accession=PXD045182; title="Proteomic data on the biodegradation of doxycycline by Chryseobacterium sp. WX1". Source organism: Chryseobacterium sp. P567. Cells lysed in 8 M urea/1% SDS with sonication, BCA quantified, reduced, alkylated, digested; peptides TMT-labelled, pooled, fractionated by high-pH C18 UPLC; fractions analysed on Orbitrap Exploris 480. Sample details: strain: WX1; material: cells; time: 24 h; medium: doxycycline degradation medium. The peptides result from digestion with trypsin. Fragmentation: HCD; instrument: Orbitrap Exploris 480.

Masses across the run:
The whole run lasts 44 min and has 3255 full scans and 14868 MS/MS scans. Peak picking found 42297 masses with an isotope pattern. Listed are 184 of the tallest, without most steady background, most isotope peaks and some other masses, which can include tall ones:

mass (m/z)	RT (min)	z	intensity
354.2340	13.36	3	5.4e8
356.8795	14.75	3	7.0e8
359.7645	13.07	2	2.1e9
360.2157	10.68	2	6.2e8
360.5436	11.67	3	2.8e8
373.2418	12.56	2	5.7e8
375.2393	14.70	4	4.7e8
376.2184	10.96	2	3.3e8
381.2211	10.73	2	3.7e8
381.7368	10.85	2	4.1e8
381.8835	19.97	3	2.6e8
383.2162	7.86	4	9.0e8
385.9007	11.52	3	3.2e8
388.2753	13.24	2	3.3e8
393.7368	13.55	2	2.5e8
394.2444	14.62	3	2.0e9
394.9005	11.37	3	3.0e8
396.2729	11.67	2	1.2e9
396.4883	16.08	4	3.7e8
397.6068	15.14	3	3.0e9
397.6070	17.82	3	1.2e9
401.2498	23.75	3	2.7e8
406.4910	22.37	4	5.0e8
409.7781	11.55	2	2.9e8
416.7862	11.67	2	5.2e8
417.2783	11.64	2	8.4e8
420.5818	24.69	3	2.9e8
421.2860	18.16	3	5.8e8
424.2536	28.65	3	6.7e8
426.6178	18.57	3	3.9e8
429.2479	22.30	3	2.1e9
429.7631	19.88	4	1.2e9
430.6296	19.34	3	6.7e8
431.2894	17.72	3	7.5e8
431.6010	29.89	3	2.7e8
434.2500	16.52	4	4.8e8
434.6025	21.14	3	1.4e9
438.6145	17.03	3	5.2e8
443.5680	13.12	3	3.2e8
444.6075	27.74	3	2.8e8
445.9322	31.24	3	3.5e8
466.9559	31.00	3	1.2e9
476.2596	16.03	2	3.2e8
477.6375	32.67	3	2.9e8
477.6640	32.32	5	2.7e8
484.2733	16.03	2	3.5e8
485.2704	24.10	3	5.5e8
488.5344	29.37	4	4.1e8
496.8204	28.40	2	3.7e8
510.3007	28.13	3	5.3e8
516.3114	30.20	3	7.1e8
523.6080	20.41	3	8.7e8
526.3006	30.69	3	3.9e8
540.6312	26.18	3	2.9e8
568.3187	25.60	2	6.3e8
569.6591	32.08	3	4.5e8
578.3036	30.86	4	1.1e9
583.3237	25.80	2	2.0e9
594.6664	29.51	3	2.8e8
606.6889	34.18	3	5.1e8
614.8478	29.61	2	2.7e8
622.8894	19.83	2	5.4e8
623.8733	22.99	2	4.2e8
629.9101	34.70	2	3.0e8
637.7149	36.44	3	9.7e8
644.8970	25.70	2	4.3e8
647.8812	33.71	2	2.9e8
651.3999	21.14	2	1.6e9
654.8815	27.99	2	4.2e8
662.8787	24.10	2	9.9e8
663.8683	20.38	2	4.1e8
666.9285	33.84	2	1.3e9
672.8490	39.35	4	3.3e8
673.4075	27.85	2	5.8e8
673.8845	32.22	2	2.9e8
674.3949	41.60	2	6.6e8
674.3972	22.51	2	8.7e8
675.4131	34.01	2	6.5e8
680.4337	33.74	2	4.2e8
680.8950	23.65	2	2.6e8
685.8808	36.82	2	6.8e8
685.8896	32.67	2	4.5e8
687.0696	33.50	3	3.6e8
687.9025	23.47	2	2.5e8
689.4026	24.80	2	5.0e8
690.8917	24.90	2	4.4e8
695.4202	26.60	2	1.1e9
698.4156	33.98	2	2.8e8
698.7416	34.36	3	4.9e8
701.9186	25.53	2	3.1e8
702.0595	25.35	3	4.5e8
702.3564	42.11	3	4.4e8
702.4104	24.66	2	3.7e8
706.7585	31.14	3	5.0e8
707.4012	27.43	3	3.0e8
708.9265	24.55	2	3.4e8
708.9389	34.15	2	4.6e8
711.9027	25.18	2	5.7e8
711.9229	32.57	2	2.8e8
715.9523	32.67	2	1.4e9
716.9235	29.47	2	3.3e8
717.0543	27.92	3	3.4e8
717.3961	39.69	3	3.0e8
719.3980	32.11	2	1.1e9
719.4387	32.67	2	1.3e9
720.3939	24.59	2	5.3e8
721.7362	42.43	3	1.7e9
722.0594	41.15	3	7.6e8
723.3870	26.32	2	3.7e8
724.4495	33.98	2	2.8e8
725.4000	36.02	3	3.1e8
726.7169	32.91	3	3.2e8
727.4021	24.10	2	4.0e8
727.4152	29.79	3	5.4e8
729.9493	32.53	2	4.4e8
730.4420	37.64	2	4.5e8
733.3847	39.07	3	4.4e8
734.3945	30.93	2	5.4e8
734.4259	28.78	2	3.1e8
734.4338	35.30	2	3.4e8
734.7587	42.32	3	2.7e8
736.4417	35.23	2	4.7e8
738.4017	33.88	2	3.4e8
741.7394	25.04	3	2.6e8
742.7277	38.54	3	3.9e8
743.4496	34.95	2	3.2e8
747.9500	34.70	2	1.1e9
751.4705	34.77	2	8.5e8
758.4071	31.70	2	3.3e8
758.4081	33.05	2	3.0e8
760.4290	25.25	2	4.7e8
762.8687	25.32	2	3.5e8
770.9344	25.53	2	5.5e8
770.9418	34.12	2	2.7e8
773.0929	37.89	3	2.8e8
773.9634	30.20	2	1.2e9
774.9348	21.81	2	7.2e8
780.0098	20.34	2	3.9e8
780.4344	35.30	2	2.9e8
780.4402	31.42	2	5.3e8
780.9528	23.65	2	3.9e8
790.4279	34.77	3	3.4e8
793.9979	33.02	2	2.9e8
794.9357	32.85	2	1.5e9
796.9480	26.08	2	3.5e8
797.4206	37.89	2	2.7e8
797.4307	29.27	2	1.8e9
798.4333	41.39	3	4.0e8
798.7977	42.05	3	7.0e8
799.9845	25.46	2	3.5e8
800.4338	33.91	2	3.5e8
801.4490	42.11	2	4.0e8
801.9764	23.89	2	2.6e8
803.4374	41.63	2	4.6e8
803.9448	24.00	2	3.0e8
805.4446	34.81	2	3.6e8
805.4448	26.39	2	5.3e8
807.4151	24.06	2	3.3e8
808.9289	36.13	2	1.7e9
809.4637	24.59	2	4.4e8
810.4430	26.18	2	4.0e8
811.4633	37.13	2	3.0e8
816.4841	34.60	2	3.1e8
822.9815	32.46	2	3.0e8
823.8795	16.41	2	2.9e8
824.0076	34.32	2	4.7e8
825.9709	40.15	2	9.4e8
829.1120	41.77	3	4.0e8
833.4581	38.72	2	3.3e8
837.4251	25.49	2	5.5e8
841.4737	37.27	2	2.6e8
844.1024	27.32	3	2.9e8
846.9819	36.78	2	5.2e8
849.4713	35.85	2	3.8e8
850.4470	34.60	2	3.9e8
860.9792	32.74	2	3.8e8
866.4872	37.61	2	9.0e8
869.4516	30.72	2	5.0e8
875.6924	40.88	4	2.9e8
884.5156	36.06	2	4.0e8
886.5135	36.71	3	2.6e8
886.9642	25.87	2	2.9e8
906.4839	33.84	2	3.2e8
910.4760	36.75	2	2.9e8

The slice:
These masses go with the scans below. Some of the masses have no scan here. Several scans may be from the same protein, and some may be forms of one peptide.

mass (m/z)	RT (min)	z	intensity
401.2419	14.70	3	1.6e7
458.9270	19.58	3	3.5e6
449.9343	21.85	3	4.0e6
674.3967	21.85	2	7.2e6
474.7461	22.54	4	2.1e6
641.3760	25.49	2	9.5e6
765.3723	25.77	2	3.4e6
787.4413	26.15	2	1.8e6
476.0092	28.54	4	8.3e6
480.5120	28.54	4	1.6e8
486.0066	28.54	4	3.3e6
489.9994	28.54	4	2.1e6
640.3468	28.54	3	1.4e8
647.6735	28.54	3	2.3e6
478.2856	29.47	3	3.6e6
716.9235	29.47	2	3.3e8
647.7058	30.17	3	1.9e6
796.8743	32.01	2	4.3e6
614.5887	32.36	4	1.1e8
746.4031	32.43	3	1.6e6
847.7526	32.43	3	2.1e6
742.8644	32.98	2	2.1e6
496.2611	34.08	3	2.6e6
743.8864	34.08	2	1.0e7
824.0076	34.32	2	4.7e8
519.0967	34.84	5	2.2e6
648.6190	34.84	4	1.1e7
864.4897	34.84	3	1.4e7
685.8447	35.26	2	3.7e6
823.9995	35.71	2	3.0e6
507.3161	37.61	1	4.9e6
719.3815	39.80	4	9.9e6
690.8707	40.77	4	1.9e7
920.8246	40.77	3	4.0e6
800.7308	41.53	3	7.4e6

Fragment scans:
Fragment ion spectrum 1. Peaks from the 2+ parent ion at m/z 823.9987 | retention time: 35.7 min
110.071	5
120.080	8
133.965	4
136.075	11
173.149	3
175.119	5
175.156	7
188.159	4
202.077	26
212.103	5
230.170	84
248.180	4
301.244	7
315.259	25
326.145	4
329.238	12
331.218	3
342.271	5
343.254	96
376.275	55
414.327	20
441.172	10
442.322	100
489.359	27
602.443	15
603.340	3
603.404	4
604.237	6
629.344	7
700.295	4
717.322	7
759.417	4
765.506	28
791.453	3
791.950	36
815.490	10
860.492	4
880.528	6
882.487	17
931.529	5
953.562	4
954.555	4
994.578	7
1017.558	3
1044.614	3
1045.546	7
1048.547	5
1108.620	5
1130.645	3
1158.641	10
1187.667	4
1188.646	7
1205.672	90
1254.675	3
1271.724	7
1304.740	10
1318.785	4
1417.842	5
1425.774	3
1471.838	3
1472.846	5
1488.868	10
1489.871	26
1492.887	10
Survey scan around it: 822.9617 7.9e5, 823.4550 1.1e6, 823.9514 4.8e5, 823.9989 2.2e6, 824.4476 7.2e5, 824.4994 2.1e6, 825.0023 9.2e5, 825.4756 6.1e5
Putative peptide: [+229.1629]-VITSTEALNLK[+229.1629] - probable, 90%
Protein: Dihydrolipoyl dehydrogenase (lpdA, A0A411DQB5, Chryseobacterium indologenes)
Peak annotations:
376.28: y1+
489.36: y2+
603.40: y3+
1318.79: y10+
329.24: b1+
442.32: b2+
860.49: b6+
931.53: b7+
1044.61: b8+
301.24: a1+
414.33: a2+
815.49: precursor-NH3++
230.17: tag ion

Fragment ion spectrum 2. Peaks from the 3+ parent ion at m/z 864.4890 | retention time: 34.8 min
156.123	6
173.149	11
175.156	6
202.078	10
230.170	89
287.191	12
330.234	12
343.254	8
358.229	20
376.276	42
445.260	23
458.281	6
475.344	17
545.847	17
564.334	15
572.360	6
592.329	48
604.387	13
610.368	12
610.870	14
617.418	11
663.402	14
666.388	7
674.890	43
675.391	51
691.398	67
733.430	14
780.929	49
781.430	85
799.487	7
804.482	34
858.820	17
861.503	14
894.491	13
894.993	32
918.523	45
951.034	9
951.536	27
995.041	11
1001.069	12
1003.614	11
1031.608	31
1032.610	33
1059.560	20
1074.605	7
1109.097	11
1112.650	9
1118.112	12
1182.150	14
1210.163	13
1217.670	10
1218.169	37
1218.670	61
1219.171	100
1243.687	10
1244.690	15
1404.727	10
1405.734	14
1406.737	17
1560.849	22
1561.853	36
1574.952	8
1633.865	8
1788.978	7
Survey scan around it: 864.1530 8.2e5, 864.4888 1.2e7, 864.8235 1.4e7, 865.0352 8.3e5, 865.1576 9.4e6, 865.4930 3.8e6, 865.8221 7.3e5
Putative peptide: [+229.1629]-GASFVIGGIPDEEK[+229.1629]EEVK[+229.1629] - confident, 99%
Protein: Cytochrome ubiquinol oxidase subunit I (EU348_09055, A0A411DLT3, Chryseobacterium indologenes)
Peak annotations:
376.28: y1+
475.34: y2+
604.39: y3+
733.43: y4+
545.85: y5++
610.37: y6++
674.89: y7++
1560.85: y9+
780.93: y9++
894.49: y12++
951.03: y13++
287.19: b1+
358.23: b2+
445.26: b3+
592.33: b4+
691.40: b5+
804.48: b6+
861.50: b7+
918.52: b8+
1031.61: b9+
1243.69: b11+
1109.10: y16-NH3++
330.23: a2+
564.33: a4+
663.40: a5+
1003.61: a9+
858.82: precursor-NH3+++
230.17: tag ion
610.87: y6++ iso1
675.39: y7++ iso1
781.43: y9++ iso1
1032.61: b9+ iso1
1244.69: b11+ iso1
1561.85: y9+ iso1

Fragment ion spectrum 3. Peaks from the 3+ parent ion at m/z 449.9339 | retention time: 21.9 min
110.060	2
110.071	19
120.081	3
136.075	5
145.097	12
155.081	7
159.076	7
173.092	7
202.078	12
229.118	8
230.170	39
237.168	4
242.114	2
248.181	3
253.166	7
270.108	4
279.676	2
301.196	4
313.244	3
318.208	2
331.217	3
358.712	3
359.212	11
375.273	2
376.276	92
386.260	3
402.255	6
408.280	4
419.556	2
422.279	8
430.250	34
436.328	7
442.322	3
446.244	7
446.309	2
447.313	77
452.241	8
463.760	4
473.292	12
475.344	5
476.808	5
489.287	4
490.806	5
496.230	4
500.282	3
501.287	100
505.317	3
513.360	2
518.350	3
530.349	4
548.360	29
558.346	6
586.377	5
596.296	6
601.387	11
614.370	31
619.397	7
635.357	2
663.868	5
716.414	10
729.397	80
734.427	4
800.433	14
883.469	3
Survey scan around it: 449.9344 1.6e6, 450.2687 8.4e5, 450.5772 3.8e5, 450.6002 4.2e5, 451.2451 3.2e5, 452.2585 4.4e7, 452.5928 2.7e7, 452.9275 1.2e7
Putative peptide: [+229.1629]-EAALDATAK[+229.1629] - confident, 99%
Protein: Dihydrolipoyl dehydrogenase (lpdA, A0A411DQB5, Chryseobacterium indologenes)
Peak annotations:
376.28: y1+
447.31: y2+
548.36: y3+
619.40: y4+
734.43: y5+
359.21: b1+
430.25: b2+
501.29: b3+
614.37: b4+
729.40: b5+
800.43: b6+
530.35: y3-H2O+
601.39: y4-H2O+
301.20: y4-H2O++
716.41: y5-H2O+
358.71: y5-H2O++
883.47: b7-H2O+
331.22: a1+
402.26: a2+
473.29: a3+
586.38: a4+
145.10: int AT-CO
155.08: int AT-H2O
173.09: int AT
229.12: int LD
230.17: tag ion

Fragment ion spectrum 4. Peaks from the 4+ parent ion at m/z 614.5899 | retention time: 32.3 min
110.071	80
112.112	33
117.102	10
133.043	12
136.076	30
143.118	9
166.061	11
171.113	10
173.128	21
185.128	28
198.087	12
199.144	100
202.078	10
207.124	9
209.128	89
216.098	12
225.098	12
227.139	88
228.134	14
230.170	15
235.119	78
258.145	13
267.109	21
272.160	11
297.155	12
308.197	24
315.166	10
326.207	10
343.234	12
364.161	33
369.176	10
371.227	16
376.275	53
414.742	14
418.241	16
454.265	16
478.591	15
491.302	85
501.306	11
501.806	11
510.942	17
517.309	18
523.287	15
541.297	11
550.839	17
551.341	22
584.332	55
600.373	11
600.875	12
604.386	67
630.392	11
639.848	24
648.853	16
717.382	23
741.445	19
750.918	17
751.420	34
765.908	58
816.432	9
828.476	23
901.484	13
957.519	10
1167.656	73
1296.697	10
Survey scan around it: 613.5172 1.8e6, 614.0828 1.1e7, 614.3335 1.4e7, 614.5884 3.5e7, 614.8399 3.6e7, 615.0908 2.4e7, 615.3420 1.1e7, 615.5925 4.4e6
Putative peptide: [+229.1629]-K[+229.1629]GEEVVVEGDYC[+57.0215]LVSVGR with an M+2 precursor - likely, 70%
Protein: Dihydrolipoyl dehydrogenase (lpdA, A0A411DQB5, Chryseobacterium indologenes), if the peptide is right
Peak annotations:
418.24: y4+
517.31: y5+
630.39: y6+
501.31: b5++
550.84: b6++
600.37: b7++
750.92: b10++
133.04: immonium C(cam)
136.08: immonium Y
230.17: tag ion
501.81: b5++ iso1
551.34: b6++ iso1
600.88: b7++ iso1
751.42: b10++ iso1

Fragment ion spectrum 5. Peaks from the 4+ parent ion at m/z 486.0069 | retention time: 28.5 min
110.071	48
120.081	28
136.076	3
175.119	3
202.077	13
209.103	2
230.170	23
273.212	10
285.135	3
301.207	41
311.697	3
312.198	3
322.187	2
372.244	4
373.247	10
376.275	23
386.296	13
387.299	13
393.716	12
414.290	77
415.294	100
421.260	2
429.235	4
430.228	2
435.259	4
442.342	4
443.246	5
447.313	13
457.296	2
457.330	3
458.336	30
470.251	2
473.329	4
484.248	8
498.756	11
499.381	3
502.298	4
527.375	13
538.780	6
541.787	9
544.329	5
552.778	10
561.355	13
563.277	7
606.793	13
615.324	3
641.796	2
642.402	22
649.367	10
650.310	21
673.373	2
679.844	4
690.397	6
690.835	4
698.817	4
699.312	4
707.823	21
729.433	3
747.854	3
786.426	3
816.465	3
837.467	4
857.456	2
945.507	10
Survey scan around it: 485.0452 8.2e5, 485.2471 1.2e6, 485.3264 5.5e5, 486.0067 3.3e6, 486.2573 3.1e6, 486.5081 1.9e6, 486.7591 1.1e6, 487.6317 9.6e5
Putative peptide: [+229.1629]-ALLDSSEHFENAK[+229.1629] and a sodium ion in place of a proton (+21.982 Da), position not fixed by the fragments - probable, 90%
Protein: Dihydrolipoyl dehydrogenase (lpdA, A0A411DQB5, Chryseobacterium indologenes)
Peak annotations:
376.28: y1+
447.31: y2+
561.36: y3+
430.23: y5++
498.76: y6++
563.28: y7++
606.79: y8++
650.31: y9++
707.82: y10++
301.21: b1+
414.29: b2+
527.38: b3+
642.40: b4+
729.43: b5+
816.47: b6+
945.51: b7+
541.79: b8++
615.32: b9++
690.84: b10++
747.85: b11++
544.33: y3-NH3+
641.80: y9-NH3++
698.82: y10-H2O++
699.31: y10-NH3++
273.21: a1+
386.30: a2+
499.38: a3+
285.14: int HF
429.24: int LLDS
110.07: immonium H
120.08: immonium F
230.17: tag ion

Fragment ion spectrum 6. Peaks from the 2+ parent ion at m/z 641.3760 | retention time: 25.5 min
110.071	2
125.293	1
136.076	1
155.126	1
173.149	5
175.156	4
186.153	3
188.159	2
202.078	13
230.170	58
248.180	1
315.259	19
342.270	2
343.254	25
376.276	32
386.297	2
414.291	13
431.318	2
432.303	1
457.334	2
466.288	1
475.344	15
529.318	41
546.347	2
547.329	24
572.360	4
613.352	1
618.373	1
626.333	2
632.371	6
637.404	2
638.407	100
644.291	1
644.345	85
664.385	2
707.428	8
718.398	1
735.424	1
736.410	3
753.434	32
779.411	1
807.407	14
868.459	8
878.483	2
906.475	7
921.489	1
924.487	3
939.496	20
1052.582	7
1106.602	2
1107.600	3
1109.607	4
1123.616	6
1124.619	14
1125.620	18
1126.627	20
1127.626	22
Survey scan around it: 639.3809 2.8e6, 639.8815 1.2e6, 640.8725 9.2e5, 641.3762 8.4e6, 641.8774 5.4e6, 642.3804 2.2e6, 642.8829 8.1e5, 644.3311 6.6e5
Putative peptide: [+229.1629]-IADN[+0.9840]YVK[+229.1629] - confident, 99%
Protein: Gamma carbonic anhydrase family protein (EG352_11335, A0A1Z3W4E7, Chryseobacterium indologenes)
Peak annotations:
376.28: y1+
475.34: y2+
638.41: y3+
753.43: y4+
868.46: y5+
939.50: y6+
343.25: b1+
414.29: b2+
529.32: b3+
644.35: b4+
807.41: b5+
906.48: b6+
457.33: y2-H2O+
735.42: y4-H2O+
736.41: y4-NH3+
921.49: y6-H2O+
626.33: b4-H2O+
315.26: a1+
386.30: a2+
779.41: a5+
878.48: a6+
632.37: precursor-H2O++
136.08: immonium Y
230.17: tag ion

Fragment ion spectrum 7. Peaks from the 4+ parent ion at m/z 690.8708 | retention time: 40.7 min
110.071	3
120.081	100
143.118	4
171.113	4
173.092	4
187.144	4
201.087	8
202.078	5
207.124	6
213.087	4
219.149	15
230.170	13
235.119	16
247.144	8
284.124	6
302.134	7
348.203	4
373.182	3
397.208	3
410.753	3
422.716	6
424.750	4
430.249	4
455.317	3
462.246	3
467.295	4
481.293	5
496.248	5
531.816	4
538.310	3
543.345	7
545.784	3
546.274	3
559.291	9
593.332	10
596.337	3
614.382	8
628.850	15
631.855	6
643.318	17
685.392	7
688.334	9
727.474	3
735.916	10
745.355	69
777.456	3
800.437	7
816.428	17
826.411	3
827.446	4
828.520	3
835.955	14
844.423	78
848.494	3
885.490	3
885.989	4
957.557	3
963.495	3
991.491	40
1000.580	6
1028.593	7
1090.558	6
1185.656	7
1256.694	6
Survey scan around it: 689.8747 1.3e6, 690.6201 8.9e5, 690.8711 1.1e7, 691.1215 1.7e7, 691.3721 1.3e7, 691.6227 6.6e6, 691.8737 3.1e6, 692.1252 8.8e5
Putative peptide: [+229.1629]-AEEEGVFVAETLAGQK[+229.1629]PHINY - confident, 99%
Protein: Dihydrolipoyl dehydrogenase (lpdA, A0A411DQB5, Chryseobacterium indologenes)
Peak annotations:
643.32: y5+
1000.58: y6+
1185.66: y8+
593.33: y8++
1256.69: y9+
628.85: y9++
685.39: y10++
735.92: y11++
800.44: y12++
835.96: y13++
885.49: y14++
430.25: b2+
559.29: b3+
688.33: b4+
745.36: b5+
844.42: b6+
991.49: b7+
1090.56: b8+
827.45: y13-NH3++
826.41: b6-H2O+
816.43: a6+
963.50: a7+
143.12: int VA-CO
171.11: int VA
173.09: int AE-CO
201.09: int AE
207.12: int PH-CO
219.15: int VF-CO
235.12: int PH
247.14: int VF
284.12: int AET-H2O
302.13: int AET
348.20: int PHI
455.32: int K[+229.1629]P
462.25: int PHIN
543.35: int GQK[+229.1629]
614.38: int AGQK[+229.1629]
110.07: immonium H
120.08: immonium F
230.17: tag ion
885.99: y14++ iso1

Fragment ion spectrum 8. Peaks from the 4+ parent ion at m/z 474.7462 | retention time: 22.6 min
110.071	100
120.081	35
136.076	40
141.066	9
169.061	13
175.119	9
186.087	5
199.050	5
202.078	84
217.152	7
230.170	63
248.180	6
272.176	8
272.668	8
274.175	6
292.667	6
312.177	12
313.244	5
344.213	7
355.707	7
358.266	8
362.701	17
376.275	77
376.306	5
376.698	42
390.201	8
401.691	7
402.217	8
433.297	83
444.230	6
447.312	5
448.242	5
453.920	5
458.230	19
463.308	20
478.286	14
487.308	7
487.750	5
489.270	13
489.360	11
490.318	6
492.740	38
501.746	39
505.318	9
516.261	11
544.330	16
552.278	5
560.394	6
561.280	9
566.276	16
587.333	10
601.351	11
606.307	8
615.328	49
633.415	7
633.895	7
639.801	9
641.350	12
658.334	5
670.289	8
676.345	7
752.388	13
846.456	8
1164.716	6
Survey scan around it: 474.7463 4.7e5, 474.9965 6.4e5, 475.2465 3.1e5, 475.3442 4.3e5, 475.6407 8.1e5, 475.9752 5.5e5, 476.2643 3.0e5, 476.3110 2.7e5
Putative peptide: [+229.1629]-GN[+0.9840]NVHYSFEGQGK[+229.1629] - probable, 90% / [+229.1629]-GNN[+0.9840]VHYSFEGQGK[+229.1629] - unlikely, 5%
Localization is not certain.
Protein: Uncharacterized protein (EG352_20400, A0A3G5YWW8, Chryseobacterium indologenes)
Peak annotations (best match):
376.28: y1+
433.30: y2+
217.15: y2++
402.22: b2+
516.26: b3+
615.33: b4+
752.39: b5+
376.70: b5++
458.23: b6++
501.75: b7++
639.80: b9++
358.27: y1-H2O+
544.33: y3-NH3+
272.67: y3-NH3++
601.35: y4-NH3+
492.74: b7-H2O++
566.28: b8-H2O++
587.33: a4+
186.09: int GQ
110.07: immonium H
120.08: immonium F
136.08: immonium Y
230.17: tag ion

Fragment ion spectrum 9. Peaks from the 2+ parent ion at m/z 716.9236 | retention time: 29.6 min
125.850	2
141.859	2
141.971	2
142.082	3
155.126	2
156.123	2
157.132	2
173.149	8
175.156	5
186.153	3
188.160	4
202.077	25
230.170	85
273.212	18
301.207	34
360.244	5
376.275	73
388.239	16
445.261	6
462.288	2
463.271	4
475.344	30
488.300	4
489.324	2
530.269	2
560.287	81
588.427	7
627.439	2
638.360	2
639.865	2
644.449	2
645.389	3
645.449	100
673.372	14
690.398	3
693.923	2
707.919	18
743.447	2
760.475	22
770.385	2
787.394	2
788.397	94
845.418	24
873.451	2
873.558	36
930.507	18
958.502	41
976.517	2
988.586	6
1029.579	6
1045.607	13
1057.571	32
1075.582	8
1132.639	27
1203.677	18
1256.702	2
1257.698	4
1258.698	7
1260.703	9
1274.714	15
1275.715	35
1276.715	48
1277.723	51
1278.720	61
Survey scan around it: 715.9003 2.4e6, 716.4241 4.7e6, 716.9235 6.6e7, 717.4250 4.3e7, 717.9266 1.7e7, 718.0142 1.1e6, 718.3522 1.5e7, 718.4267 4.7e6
Putative peptide: [+229.1629]-ASGDIDGLVK[+229.1629] - confident, 99%
Protein: Dihydrolipoyl dehydrogenase (lpdA, A0A411DQB5, Chryseobacterium indologenes)
Peak annotations:
376.28: y1+
475.34: y2+
588.43: y3+
645.45: y4+
760.48: y5+
873.56: y6+
988.59: y7+
1045.61: y8+
1132.64: y9+
301.21: b1+
388.24: b2+
445.26: b3+
560.29: b4+
673.37: b5+
788.40: b6+
845.42: b7+
958.50: b8+
1057.57: b9+
627.44: y4-H2O+
743.45: y5-NH3+
770.39: b6-H2O+
273.21: a1+
360.24: a2+
930.51: a8+
1029.58: a9+
707.92: precursor-H2O++
230.17: tag ion

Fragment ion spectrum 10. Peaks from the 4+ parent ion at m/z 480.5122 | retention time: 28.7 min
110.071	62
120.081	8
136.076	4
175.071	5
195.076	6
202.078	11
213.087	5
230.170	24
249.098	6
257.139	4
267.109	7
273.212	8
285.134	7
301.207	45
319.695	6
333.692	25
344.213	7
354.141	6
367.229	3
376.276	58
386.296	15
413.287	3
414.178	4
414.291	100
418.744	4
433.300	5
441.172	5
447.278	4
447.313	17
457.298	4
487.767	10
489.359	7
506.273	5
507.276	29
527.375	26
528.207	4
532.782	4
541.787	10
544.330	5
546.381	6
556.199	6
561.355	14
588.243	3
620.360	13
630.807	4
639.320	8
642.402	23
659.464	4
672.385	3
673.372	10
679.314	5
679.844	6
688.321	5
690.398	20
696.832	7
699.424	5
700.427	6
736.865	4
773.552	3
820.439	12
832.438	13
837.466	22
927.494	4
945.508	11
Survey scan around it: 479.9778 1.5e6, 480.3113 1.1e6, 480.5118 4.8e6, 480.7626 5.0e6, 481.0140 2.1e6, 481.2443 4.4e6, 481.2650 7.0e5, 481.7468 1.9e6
Against scan 5, this peptide measures about 21.98 Da lighter. Shared peaks include that scan's b2+, b3+, b4+, b7+, b8++, y1+, y2+ and y3+. Shifted by that mass, divided by the ion's charge: that scan's b10++ to 679.84, b11++ to 736.87, y6++ to 487.77, y9++ to 639.32, y10++ to 696.83.
Putative peptide: [+229.1629]-ALLDSSEHFENAK[+229.1629] - confident, 99%
Protein: Dihydrolipoyl dehydrogenase (lpdA, A0A411DQB5, Chryseobacterium indologenes)
Peak annotations:
376.28: y1+
447.31: y2+
561.36: y3+
690.40: y4+
837.47: y5+
487.77: y6++
639.32: y9++
696.83: y10++
301.21: b1+
414.29: b2+
527.38: b3+
642.40: b4+
945.51: b7+
541.79: b8++
679.84: b10++
736.87: b11++
544.33: y3-NH3+
672.39: y4-H2O+
673.37: y4-NH3+
820.44: y5-NH3+
630.81: y9-NH3++
688.32: y10-NH3++
927.49: b7-H2O+
532.78: b8-H2O++
273.21: a1+
386.30: a2+
175.07: int SS
249.10: int EH-H2O
257.14: int HF-CO
267.11: int EH
285.13: int HF
354.14: int SEH
414.18: int EHF
441.17: int SSEH
110.07: immonium H
120.08: immonium F
230.17: tag ion

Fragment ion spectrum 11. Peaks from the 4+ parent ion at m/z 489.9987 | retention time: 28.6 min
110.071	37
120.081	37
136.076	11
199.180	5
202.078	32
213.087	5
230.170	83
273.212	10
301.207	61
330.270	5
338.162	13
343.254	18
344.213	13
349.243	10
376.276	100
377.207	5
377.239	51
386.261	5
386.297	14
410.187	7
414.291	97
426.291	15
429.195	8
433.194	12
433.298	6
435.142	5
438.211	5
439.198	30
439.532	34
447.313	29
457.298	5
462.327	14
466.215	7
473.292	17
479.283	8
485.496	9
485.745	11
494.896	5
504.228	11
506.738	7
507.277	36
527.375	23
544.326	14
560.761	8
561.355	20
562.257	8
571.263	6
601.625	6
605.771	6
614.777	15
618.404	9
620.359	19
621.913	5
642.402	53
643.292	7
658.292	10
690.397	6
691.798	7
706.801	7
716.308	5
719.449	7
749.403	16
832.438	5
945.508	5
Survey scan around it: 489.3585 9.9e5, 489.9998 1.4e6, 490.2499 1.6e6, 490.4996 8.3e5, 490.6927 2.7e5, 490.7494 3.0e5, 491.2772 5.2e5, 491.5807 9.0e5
Putative peptide: unknown

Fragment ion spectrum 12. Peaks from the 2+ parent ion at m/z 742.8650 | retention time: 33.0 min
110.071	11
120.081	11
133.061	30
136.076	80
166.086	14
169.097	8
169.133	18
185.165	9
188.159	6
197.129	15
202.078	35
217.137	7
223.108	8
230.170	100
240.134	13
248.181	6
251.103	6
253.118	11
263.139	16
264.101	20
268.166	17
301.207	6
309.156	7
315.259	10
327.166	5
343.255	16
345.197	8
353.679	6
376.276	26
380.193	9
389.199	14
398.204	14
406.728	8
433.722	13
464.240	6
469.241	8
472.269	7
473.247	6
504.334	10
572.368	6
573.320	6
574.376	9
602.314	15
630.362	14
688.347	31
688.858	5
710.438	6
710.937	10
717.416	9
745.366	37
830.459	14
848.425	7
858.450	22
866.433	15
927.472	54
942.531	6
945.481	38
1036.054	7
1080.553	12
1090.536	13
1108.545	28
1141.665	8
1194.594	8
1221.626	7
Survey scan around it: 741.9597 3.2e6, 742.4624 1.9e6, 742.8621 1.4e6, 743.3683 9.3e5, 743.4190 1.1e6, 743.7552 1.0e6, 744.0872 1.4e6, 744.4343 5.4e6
Putative peptide: [+229.1629]-QNTDGISYLMN - confident, 99%
Protein: Dihydrolipoyl dehydrogenase (lpdA, A0A411DQB5, Chryseobacterium indologenes)
Peak annotations:
133.06: y1+
264.10: y2+
472.27: b2+
573.32: b3+
688.35: b4+
745.37: b5+
858.45: b6+
945.48: b7+
1108.55: b8+
1221.63: b9+
927.47: b7-H2O+
1090.54: b8-H2O+
830.46: a6+
1080.55: a8+
136.08: immonium Y
230.17: tag ion

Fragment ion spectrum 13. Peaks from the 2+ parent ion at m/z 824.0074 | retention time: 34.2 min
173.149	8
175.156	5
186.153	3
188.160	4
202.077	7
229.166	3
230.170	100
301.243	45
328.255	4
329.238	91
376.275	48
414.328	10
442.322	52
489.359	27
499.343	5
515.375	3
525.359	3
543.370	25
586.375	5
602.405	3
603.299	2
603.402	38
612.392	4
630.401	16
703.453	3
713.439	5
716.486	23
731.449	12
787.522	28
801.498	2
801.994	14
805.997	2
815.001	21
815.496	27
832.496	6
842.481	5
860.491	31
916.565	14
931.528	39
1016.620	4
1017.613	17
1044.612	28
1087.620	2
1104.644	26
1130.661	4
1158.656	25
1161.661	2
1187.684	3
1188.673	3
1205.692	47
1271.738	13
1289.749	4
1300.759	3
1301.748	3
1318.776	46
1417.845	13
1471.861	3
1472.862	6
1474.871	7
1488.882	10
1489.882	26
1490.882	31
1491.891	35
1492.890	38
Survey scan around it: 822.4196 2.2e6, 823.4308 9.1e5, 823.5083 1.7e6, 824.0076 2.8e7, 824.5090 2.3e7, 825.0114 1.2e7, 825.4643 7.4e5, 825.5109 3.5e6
The same precursor as scan 1. The peaks in common include that scan's b2+, b6+, b7+, b8+, y1+, y2+, y3+ and y10+.
Putative peptide: [+229.1629]-VITSTEALNLK[+229.1629] - confident, 99%
Protein: Dihydrolipoyl dehydrogenase (lpdA, A0A411DQB5, Chryseobacterium indologenes)
Peak annotations:
376.28: y1+
489.36: y2+
603.40: y3+
716.49: y4+
787.52: y5+
916.57: y6+
1017.61: y7+
1104.64: y8+
1205.69: y9+
1318.78: y10+
329.24: b1+
442.32: b2+
543.37: b3+
630.40: b4+
731.45: b5+
860.49: b6+
931.53: b7+
1044.61: b8+
1158.66: b9+
1271.74: b10+
586.38: y3-NH3+
1087.62: y8-NH3+
1187.68: y9-H2O+
1188.67: y9-NH3+
1300.76: y10-H2O+
1301.75: y10-NH3+
525.36: b3-H2O+
612.39: b4-H2O+
713.44: b5-H2O+
842.48: b6-H2O+
301.24: a1+
414.33: a2+
515.38: a3+
602.41: a4+
703.45: a5+
832.50: a6+
1016.62: a8+
1130.66: a9+
815.00: precursor-H2O++
815.50: precursor-NH3++
230.17: tag ion

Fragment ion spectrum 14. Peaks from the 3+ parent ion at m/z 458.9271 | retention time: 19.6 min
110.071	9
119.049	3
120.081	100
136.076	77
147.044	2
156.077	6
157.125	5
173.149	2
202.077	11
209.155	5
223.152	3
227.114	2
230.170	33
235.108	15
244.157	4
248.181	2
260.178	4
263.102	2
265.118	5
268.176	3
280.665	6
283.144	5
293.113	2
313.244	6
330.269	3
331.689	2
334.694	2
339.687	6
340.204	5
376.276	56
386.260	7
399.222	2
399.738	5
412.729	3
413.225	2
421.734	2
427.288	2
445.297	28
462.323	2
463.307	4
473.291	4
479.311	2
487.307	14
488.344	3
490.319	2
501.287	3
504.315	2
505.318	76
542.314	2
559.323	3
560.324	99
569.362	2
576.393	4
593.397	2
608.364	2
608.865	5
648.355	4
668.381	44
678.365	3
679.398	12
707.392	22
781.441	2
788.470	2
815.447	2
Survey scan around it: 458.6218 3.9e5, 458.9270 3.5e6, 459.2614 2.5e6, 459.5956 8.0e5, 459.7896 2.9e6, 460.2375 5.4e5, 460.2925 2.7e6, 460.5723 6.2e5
Putative peptide: SK[+229.1629]DFYEK[+229.1629] - probable, 95%
Protein: VOC family protein (EG352_06370, A0AAD0YUK6, Chryseobacterium indologenes)
Peak annotations:
376.28: y1+
505.32: y2+
668.38: y3+
334.69: y3++
815.45: y4+
445.30: b2+
223.15: b2++
560.32: b3+
280.67: b3++
707.39: b4+
487.31: y2-H2O+
244.16: y2-H2O++
399.22: y4-H2O++
427.29: b2-H2O+
542.31: b3-H2O+
679.40: a4+
235.11: int DF-CO
263.10: int DF
265.12: int YE-CO
293.11: int YE
473.29: int K[+229.1629]D
120.08: immonium F
136.08: immonium Y
230.17: tag ion

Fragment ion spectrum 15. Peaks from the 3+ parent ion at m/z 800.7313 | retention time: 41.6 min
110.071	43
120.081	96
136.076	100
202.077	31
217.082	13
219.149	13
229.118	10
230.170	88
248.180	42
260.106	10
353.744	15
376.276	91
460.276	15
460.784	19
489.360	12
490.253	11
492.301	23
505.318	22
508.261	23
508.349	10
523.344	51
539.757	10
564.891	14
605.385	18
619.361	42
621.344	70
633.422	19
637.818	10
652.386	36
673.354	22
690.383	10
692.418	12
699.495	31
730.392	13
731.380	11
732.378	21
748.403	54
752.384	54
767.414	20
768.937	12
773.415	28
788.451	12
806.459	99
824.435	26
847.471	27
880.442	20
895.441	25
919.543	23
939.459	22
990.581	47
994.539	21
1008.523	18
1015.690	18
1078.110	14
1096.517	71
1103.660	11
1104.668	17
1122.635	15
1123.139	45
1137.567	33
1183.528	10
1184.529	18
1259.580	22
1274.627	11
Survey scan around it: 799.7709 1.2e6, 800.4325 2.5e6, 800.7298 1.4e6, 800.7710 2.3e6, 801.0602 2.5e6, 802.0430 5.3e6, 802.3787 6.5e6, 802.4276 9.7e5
Putative peptide: [+229.1629]-DYIMQTDYFFVENEK[+229.1629] - confident, 99%
Protein: SAM-dependent methyltransferase (EU348_09290, A0A411DM52, Chryseobacterium indologenes)
Peak annotations:
376.28: y1+
505.32: y2+
619.36: y3+
748.40: y4+
847.47: y5+
994.54: y6+
508.26: b2+
621.34: b3+
752.38: b4+
880.44: b5+
1096.52: b7+
1259.58: b8+
730.39: y4-H2O+
731.38: y4-NH3+
490.25: b2-H2O+
217.08: int TD
229.12: int VE
260.11: int MQ
120.08: immonium F
136.08: immonium Y
230.17: tag ion

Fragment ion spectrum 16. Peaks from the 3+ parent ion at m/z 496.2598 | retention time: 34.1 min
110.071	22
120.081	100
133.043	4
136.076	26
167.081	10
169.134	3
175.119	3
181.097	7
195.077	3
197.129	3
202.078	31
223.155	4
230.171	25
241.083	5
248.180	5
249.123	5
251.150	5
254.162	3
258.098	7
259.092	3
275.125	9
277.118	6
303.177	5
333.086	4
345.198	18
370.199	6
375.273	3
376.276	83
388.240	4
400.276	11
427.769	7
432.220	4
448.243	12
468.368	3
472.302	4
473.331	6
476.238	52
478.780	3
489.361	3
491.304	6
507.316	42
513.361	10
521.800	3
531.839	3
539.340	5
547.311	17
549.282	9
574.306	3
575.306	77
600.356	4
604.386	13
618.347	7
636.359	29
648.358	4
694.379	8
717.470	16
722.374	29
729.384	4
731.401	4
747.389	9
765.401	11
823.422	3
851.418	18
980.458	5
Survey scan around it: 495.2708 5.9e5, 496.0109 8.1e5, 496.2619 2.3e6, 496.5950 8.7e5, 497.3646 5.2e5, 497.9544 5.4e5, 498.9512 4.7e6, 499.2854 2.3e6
Putative peptide: [+229.1629]-DMVFEEMK[+229.1629] - confident, 99%
Protein: ATPase (EU348_20270, A0A411DST1, Chryseobacterium indologenes)
Peak annotations:
376.28: y1+
507.32: y2+
254.16: y2++
636.36: y3+
765.40: y4+
345.20: b1+
476.24: b2+
575.31: b3+
722.37: b4+
851.42: b5+
980.46: b6+
618.35: y3-H2O+
747.39: y4-H2O+
448.24: a2+
547.31: a3+
694.38: a4+
823.42: a5+
241.08: int EE-H2O
249.12: int FE-CO
259.09: int EE
277.12: int FE
120.08: immonium F
230.17: tag ion

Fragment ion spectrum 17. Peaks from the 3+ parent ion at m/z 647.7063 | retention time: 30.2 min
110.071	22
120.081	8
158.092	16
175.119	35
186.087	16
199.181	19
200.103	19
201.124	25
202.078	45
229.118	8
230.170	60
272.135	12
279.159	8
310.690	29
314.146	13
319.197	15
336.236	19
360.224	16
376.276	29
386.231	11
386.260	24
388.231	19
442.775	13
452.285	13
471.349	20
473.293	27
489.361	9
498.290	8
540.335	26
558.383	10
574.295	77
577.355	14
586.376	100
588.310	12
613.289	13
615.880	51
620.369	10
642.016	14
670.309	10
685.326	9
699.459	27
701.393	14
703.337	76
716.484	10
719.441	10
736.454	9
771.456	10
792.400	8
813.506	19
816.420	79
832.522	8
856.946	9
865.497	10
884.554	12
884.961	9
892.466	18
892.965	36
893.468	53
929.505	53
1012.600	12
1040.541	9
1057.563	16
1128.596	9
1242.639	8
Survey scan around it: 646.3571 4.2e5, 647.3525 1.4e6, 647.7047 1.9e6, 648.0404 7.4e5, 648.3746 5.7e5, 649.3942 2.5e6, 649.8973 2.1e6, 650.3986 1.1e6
Putative peptide: IK[+229.1629]DINAQLLEGEVNR - confident, 99%
Protein: Gamma carbonic anhydrase family protein (EG352_11335, A0A1Z3W4E7, Chryseobacterium indologenes)
Peak annotations:
175.12: y1+
388.23: y3+
574.30: y5+
703.34: y6+
816.42: y7+
929.51: y8+
1057.56: y9+
1128.60: y10+
1242.64: y11+
471.35: b2+
586.38: b3+
699.46: b4+
813.51: b5+
442.78: b6++
1012.60: b7+
158.09: y1-NH3+
272.14: y2-NH3+
685.33: y6-H2O+
1040.54: y9-NH3+
498.29: b7-NH3++
558.38: a3+
186.09: int NA
200.10: int AQ
201.12: int DI-CO
229.12: int DI
314.15: int NAQ
473.29: int K[+229.1629]D
230.17: tag ion

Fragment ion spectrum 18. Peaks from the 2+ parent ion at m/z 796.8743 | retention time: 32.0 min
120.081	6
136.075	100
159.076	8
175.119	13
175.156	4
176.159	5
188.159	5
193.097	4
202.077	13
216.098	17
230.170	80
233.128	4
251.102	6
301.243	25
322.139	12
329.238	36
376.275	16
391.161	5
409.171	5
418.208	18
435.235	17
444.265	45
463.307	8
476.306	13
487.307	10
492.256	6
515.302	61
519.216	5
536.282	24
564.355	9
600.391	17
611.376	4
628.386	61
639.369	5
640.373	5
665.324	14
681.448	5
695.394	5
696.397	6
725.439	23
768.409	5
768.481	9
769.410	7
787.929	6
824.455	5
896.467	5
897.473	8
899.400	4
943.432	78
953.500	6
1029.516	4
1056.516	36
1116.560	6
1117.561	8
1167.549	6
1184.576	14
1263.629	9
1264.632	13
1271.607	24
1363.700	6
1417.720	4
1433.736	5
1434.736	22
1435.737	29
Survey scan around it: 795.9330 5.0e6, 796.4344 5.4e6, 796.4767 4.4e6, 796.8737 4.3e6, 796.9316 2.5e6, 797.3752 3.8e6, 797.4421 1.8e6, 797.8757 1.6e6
Putative peptide: TGYSQIFMETPYR - confident, 99%
Protein: SAM-dependent methyltransferase (EU348_09290, A0A411DM52, Chryseobacterium indologenes)
Peak annotations:
175.12: y1+
435.24: y3+
536.28: y4+
665.32: y5+
943.43: y7+
1056.52: y8+
1184.58: y9+
1271.61: y10+
159.08: b2+
322.14: b3+
409.17: b4+
418.21: y3-NH3+
1167.55: y9-NH3+
391.16: b4-H2O+
519.22: b5-H2O+
120.08: immonium F
136.08: immonium Y

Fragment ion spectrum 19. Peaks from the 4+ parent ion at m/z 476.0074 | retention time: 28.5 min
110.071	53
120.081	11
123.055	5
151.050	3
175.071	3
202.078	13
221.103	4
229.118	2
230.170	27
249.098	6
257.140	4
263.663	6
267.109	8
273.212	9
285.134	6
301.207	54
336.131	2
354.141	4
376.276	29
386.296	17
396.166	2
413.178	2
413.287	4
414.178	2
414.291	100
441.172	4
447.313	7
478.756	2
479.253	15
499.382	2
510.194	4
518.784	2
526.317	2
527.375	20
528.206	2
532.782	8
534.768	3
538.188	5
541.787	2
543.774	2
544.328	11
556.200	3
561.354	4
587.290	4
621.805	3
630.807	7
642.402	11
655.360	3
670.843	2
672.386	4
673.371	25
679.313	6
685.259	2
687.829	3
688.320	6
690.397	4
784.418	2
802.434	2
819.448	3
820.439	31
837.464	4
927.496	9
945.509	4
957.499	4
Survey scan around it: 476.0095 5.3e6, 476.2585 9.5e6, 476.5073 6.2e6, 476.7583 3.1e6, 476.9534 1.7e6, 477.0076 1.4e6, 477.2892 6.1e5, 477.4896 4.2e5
Putative peptide: [+229.1629]-ALLDSS[-18.0106]EHFENAK[+229.1629] - unlikely, 30% / [+229.1629]-ALLDS[-18.0106]SEHFENAK[+229.1629] - unlikely, 30% / [+229.1629]-ALLDSSE[-18.0106]HFENAK[+229.1629] - unlikely, 15% / [+229.1629]-ALLDSSEHFE[-18.0106]NAK[+229.1629] - unlikely, 5%
Localization is not certain.
Protein: Dihydrolipoyl dehydrogenase (lpdA, A0A411DQB5, Chryseobacterium indologenes), if the peptide is right
Peak annotations (best match):
376.28: y1+
447.31: y2+
561.35: y3+
690.40: y4+
837.46: y5+
687.83: y10++
301.21: b1+
414.29: b2+
527.38: b3+
642.40: b4+
927.50: b7+
532.78: b8++
670.84: b10++
544.33: y3-NH3+
672.39: y4-H2O+
673.37: y4-NH3+
819.45: y5-H2O+
820.44: y5-NH3+
957.50: y6-NH3+
478.76: y6-H2O++
479.25: y6-NH3++
543.77: y7-NH3++
621.81: y9-NH3++
679.31: y10-NH3++
273.21: a1+
386.30: a2+
499.38: a3+
229.12: int LD
249.10: int EH-H2O
257.14: int HF-CO
267.11: int EH
285.13: int HF
336.13: int S[-18.0106]EH
396.17: int EHF-H2O
414.18: int EHF
110.07: immonium H
120.08: immonium F
230.17: tag ion

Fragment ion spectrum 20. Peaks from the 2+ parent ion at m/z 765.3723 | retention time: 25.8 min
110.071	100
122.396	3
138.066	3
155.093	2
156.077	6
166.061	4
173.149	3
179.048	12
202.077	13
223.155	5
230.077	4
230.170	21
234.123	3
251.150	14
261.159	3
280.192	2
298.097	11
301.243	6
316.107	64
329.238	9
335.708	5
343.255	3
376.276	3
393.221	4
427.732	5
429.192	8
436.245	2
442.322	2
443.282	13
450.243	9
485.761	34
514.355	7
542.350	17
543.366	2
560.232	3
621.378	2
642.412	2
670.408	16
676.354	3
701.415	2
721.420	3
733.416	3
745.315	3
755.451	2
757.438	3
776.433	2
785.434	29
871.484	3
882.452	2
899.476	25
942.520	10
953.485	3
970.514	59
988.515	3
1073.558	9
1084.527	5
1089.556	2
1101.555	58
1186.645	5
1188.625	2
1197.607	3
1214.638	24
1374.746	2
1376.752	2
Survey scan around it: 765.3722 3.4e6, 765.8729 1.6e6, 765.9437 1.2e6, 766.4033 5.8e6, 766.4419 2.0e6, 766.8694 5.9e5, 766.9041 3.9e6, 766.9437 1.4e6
Putative peptide: [+229.1629]-VNVQDNAMLHC[+57.0215] - confident, 99%
Protein: Gamma carbonic anhydrase family protein (EG352_11335, A0A1Z3W4E7, Chryseobacterium indologenes)
Peak annotations:
179.05: y1+
316.11: y2+
429.19: y3+
560.23: y4+
745.32: y6+
329.24: b1+
443.28: b2+
542.35: b3+
670.41: b4+
785.43: b5+
899.48: b6+
970.51: b7+
1101.56: b8+
1214.64: b9+
676.35: b10++
298.10: y2-H2O+
882.45: b6-NH3+
953.49: b7-NH3+
1084.53: b8-NH3+
1197.61: b9-NH3+
301.24: a1+
514.36: a3+
642.41: a4+
757.44: a5+
871.48: a6+
942.52: a7+
1073.56: a8+
1186.65: a9+
223.16: int LH-CO
230.08: int DN
251.15: int LH
110.07: immonium H
230.17: tag ion

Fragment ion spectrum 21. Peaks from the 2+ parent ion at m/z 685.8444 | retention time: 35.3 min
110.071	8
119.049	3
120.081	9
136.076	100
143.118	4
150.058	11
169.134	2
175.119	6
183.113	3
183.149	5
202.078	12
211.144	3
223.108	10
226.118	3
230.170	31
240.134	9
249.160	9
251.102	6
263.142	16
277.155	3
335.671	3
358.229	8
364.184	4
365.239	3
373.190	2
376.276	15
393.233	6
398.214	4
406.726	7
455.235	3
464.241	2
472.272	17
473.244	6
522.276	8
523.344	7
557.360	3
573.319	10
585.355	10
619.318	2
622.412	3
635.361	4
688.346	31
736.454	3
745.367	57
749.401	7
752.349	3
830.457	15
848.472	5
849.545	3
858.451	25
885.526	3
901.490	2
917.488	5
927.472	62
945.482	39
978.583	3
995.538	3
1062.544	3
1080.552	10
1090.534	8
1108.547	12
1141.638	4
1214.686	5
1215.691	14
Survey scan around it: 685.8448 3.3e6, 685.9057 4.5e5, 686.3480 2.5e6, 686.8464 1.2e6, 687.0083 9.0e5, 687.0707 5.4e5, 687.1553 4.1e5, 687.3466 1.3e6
Against scan 12, the neutral mass is about 114.04 Da lighter. The peaks in common include that scan's b2+, b3+, b4+, b5+, b6+, b7+ and b8+. Shifted by that mass: that scan's y2+ to 150.06 (y1+ here).
Putative peptide: [+229.1629]-QNTDGISYLM - confident, 99%
Protein: Dihydrolipoyl dehydrogenase (lpdA, A0A411DQB5, Chryseobacterium indologenes)
Peak annotations:
150.06: y1+
263.14: y2+
358.23: b1+
472.27: b2+
573.32: b3+
688.35: b4+
745.37: b5+
858.45: b6+
945.48: b7+
1108.55: b8+
927.47: b7-H2O+
1090.53: b8-H2O+
830.46: a6+
917.49: a7+
1080.55: a8+
223.11: int SY-CO
249.16: int YL-CO
251.10: int SY
277.16: int YL
364.18: int ISY
136.08: immonium Y
230.17: tag ion

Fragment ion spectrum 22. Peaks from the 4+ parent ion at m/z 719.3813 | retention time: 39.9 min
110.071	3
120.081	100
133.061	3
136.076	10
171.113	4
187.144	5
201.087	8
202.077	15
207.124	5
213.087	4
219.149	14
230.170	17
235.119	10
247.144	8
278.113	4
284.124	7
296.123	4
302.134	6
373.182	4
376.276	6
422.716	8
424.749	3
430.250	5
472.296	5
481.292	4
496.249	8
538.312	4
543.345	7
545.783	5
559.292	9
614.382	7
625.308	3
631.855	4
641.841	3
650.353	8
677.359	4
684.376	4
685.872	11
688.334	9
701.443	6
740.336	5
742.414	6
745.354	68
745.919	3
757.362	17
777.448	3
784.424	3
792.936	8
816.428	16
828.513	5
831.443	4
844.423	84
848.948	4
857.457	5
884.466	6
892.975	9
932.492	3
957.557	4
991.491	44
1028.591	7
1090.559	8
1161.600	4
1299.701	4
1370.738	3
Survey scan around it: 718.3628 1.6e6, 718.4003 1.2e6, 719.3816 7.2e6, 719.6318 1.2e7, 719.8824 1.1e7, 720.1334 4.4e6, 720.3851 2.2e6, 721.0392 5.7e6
Against scan 7, the neutral mass is about 114.04 Da heavier. The peaks in common include scan 7's b2+, b3+, b4+, b5+, b6+, b7+ and b8+. Moved by the same mass, divided by the ion's charge: scan 7's y5+ to 757.36 (y6+ here), y8+ to 1299.70 (y9+ here), y8++ to 650.35 (y9++ here), y9+ to 1370.74 (y10+ here), y9++ to 685.87 (y10++ here).
Putative peptide: [+229.1629]-AEEEGVFVAETLAGQK[+229.1629]PHINYN - confident, 99%
Protein: Dihydrolipoyl dehydrogenase (lpdA, A0A411DQB5, Chryseobacterium indologenes)
Peak annotations:
133.06: y1+
296.12: y2+
757.36: y6+
1299.70: y9+
650.35: y9++
1370.74: y10+
685.87: y10++
742.41: y11++
792.94: y12++
857.46: y13++
892.98: y14++
430.25: b2+
559.29: b3+
688.33: b4+
745.35: b5+
844.42: b6+
991.49: b7+
1090.56: b8+
1161.60: b9+
278.11: y2-H2O+
740.34: y6-NH3+
641.84: y9-NH3++
677.36: y10-NH3++
784.42: y12-NH3++
848.95: y13-NH3++
884.47: y14-NH3++
816.43: a6+
171.11: int VA
201.09: int AE
207.12: int PH-CO
219.15: int VF-CO
235.12: int PH
247.14: int VF
284.12: int AET-H2O
302.13: int AET
543.35: int GQK[+229.1629]
614.38: int AGQK[+229.1629]
625.31: int PHINY
110.07: immonium H
120.08: immonium F
136.08: immonium Y
230.17: tag ion

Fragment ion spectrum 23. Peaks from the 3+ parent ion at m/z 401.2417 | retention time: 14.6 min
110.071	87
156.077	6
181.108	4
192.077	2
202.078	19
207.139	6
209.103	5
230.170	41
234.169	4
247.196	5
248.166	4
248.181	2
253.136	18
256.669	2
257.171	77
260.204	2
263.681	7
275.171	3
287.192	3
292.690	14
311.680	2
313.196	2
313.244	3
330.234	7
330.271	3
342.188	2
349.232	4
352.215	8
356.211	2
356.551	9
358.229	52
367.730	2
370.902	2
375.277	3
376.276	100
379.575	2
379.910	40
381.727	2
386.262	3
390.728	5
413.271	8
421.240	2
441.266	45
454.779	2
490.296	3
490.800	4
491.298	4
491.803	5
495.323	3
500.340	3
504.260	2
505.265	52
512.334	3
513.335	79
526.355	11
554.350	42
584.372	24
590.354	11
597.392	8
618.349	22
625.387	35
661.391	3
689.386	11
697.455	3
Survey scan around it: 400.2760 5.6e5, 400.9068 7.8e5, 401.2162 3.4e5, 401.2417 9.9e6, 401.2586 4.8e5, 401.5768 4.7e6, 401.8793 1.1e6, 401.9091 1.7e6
Putative peptide: [+229.1629]-GAM[+15.9949]LAHK[+229.1629] - confident, 99%
Protein: Dihydrolipoyl dehydrogenase (lpdA, A0A411DQB5, Chryseobacterium indologenes)
Peak annotations:
376.28: y1+
513.34: y2+
257.17: y2++
584.37: y3+
292.69: y3++
697.46: y4+
349.23: y4++
287.19: b1+
358.23: b2+
505.27: b3+
618.35: b4+
689.39: b5+
495.32: y2-H2O+
441.27: b3-CH4SO+
554.35: b4-CH4SO+
625.39: b5-CH4SO+
330.23: a2+
590.35: a4+
661.39: a5+
379.91: precursor-CH4SO+++
181.11: int AH-CO
209.10: int AH
110.07: immonium H
230.17: tag ion

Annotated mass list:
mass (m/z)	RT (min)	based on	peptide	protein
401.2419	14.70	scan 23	[+229.1629]-GAM[+15.9949]LAHK[+229.1629]	lpdA
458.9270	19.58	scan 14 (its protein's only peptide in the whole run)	SK[+229.1629]DFYEK[+229.1629]	VOC family protein (A0AAD0YUK6) (rests on one peptide)
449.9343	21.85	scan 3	[+229.1629]-EAALDATAK[+229.1629]	lpdA
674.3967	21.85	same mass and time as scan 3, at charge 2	[+229.1629]-EAALDATAK[+229.1629]	lpdA
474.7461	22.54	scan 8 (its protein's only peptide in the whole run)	[+229.1629]-GN[+0.9840]NVHYSFEGQGK[+229.1629] (site uncertain)	Uncharacterized protein (A0A3G5YWW8) (rests on one peptide)
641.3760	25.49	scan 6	[+229.1629]-IADN[+0.9840]YVK[+229.1629]	Gamma carbonic anhydrase family protein (A0A1Z3W4E7)
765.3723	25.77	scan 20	[+229.1629]-VNVQDNAMLHC[+57.0215]	Gamma carbonic anhydrase family protein (A0A1Z3W4E7)
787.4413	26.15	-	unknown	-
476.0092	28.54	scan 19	[+229.1629]-ALLDSS[-18.0106]EHFENAK[+229.1629] (only a guess)	lpdA, if the peptide is right
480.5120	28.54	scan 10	[+229.1629]-ALLDSSEHFENAK[+229.1629]	lpdA
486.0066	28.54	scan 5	[+229.1629]-ALLDSSEHFENAK[+229.1629] with a sodium ion in place of a proton (+21.982 Da) (unlocalised)	lpdA
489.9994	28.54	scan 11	unknown	-
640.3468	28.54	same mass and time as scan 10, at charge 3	[+229.1629]-ALLDSSEHFENAK[+229.1629]	lpdA
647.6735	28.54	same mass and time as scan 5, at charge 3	[+229.1629]-ALLDSSEHFENAK[+229.1629] with a sodium ion in place of a proton (+21.982 Da); the site is not settled	lpdA
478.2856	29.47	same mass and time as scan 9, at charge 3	[+229.1629]-ASGDIDGLVK[+229.1629]	lpdA
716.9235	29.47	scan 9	[+229.1629]-ASGDIDGLVK[+229.1629]	lpdA
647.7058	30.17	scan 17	IK[+229.1629]DINAQLLEGEVNR	Gamma carbonic anhydrase family protein (A0A1Z3W4E7)
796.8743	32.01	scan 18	TGYSQIFMETPYR	SAM-dependent methyltransferase (A0A411DM52)
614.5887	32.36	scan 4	[+229.1629]-K[+229.1629]GEEVVVEGDYC[+57.0215]LVSVGR with an M+2 precursor (uncertain)	lpdA, if the peptide is right
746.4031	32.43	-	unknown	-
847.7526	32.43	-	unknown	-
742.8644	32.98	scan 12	[+229.1629]-QNTDGISYLMN	lpdA
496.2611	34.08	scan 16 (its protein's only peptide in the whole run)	[+229.1629]-DMVFEEMK[+229.1629]	ATPase (A0A411DST1) (rests on one peptide)
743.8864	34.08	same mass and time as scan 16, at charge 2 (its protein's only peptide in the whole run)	[+229.1629]-DMVFEEMK[+229.1629]	ATPase (A0A411DST1) (rests on one peptide)
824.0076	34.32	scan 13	[+229.1629]-VITSTEALNLK[+229.1629]	lpdA
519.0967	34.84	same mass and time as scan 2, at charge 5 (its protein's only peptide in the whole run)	[+229.1629]-GASFVIGGIPDEEK[+229.1629]EEVK[+229.1629]	Cytochrome ubiquinol oxidase subunit I (A0A411DLT3) (rests on one peptide)
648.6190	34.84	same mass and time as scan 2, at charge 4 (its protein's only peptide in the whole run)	[+229.1629]-GASFVIGGIPDEEK[+229.1629]EEVK[+229.1629]	Cytochrome ubiquinol oxidase subunit I (A0A411DLT3) (rests on one peptide)
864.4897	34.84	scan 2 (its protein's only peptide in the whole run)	[+229.1629]-GASFVIGGIPDEEK[+229.1629]EEVK[+229.1629]	Cytochrome ubiquinol oxidase subunit I (A0A411DLT3) (rests on one peptide)
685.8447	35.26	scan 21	[+229.1629]-QNTDGISYLM	lpdA
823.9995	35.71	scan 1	[+229.1629]-VITSTEALNLK[+229.1629]	lpdA
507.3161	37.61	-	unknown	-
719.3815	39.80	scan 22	[+229.1629]-AEEEGVFVAETLAGQK[+229.1629]PHINYN	lpdA
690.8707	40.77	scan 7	[+229.1629]-AEEEGVFVAETLAGQK[+229.1629]PHINY	lpdA
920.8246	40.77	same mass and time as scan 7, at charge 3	[+229.1629]-AEEEGVFVAETLAGQK[+229.1629]PHINY	lpdA
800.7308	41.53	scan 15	[+229.1629]-DYIMQTDYFFVENEK[+229.1629]	SAM-dependent methyltransferase (A0A411DM52)

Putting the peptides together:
- Scans 1, 3, 5, 7, 9, 10, 12, 13, 21, 22 and 23: 9 peptides of Dihydrolipoyl dehydrogenase (lpdA, A0A411DQB5, Chryseobacterium indologenes). These scans cover residues 52-64, 94-104, 161-171, 317-345, 389-398 and 454-462 of its 467 residues. Scans 4 and 19 may belong here too.
- Scans 6, 17 and 20: 3 peptides of Gamma carbonic anhydrase family protein (EG352_11335, A0A1Z3W4E7, Chryseobacterium indologenes). These scans cover residues 57-67 and 143-164 of its 178 residues.
- Scans 15 and 18: 2 peptides of SAM-dependent methyltransferase (EU348_09290, A0A411DM52, Chryseobacterium indologenes). These scans cover residues 24-38 and 162-174 of its 232 residues.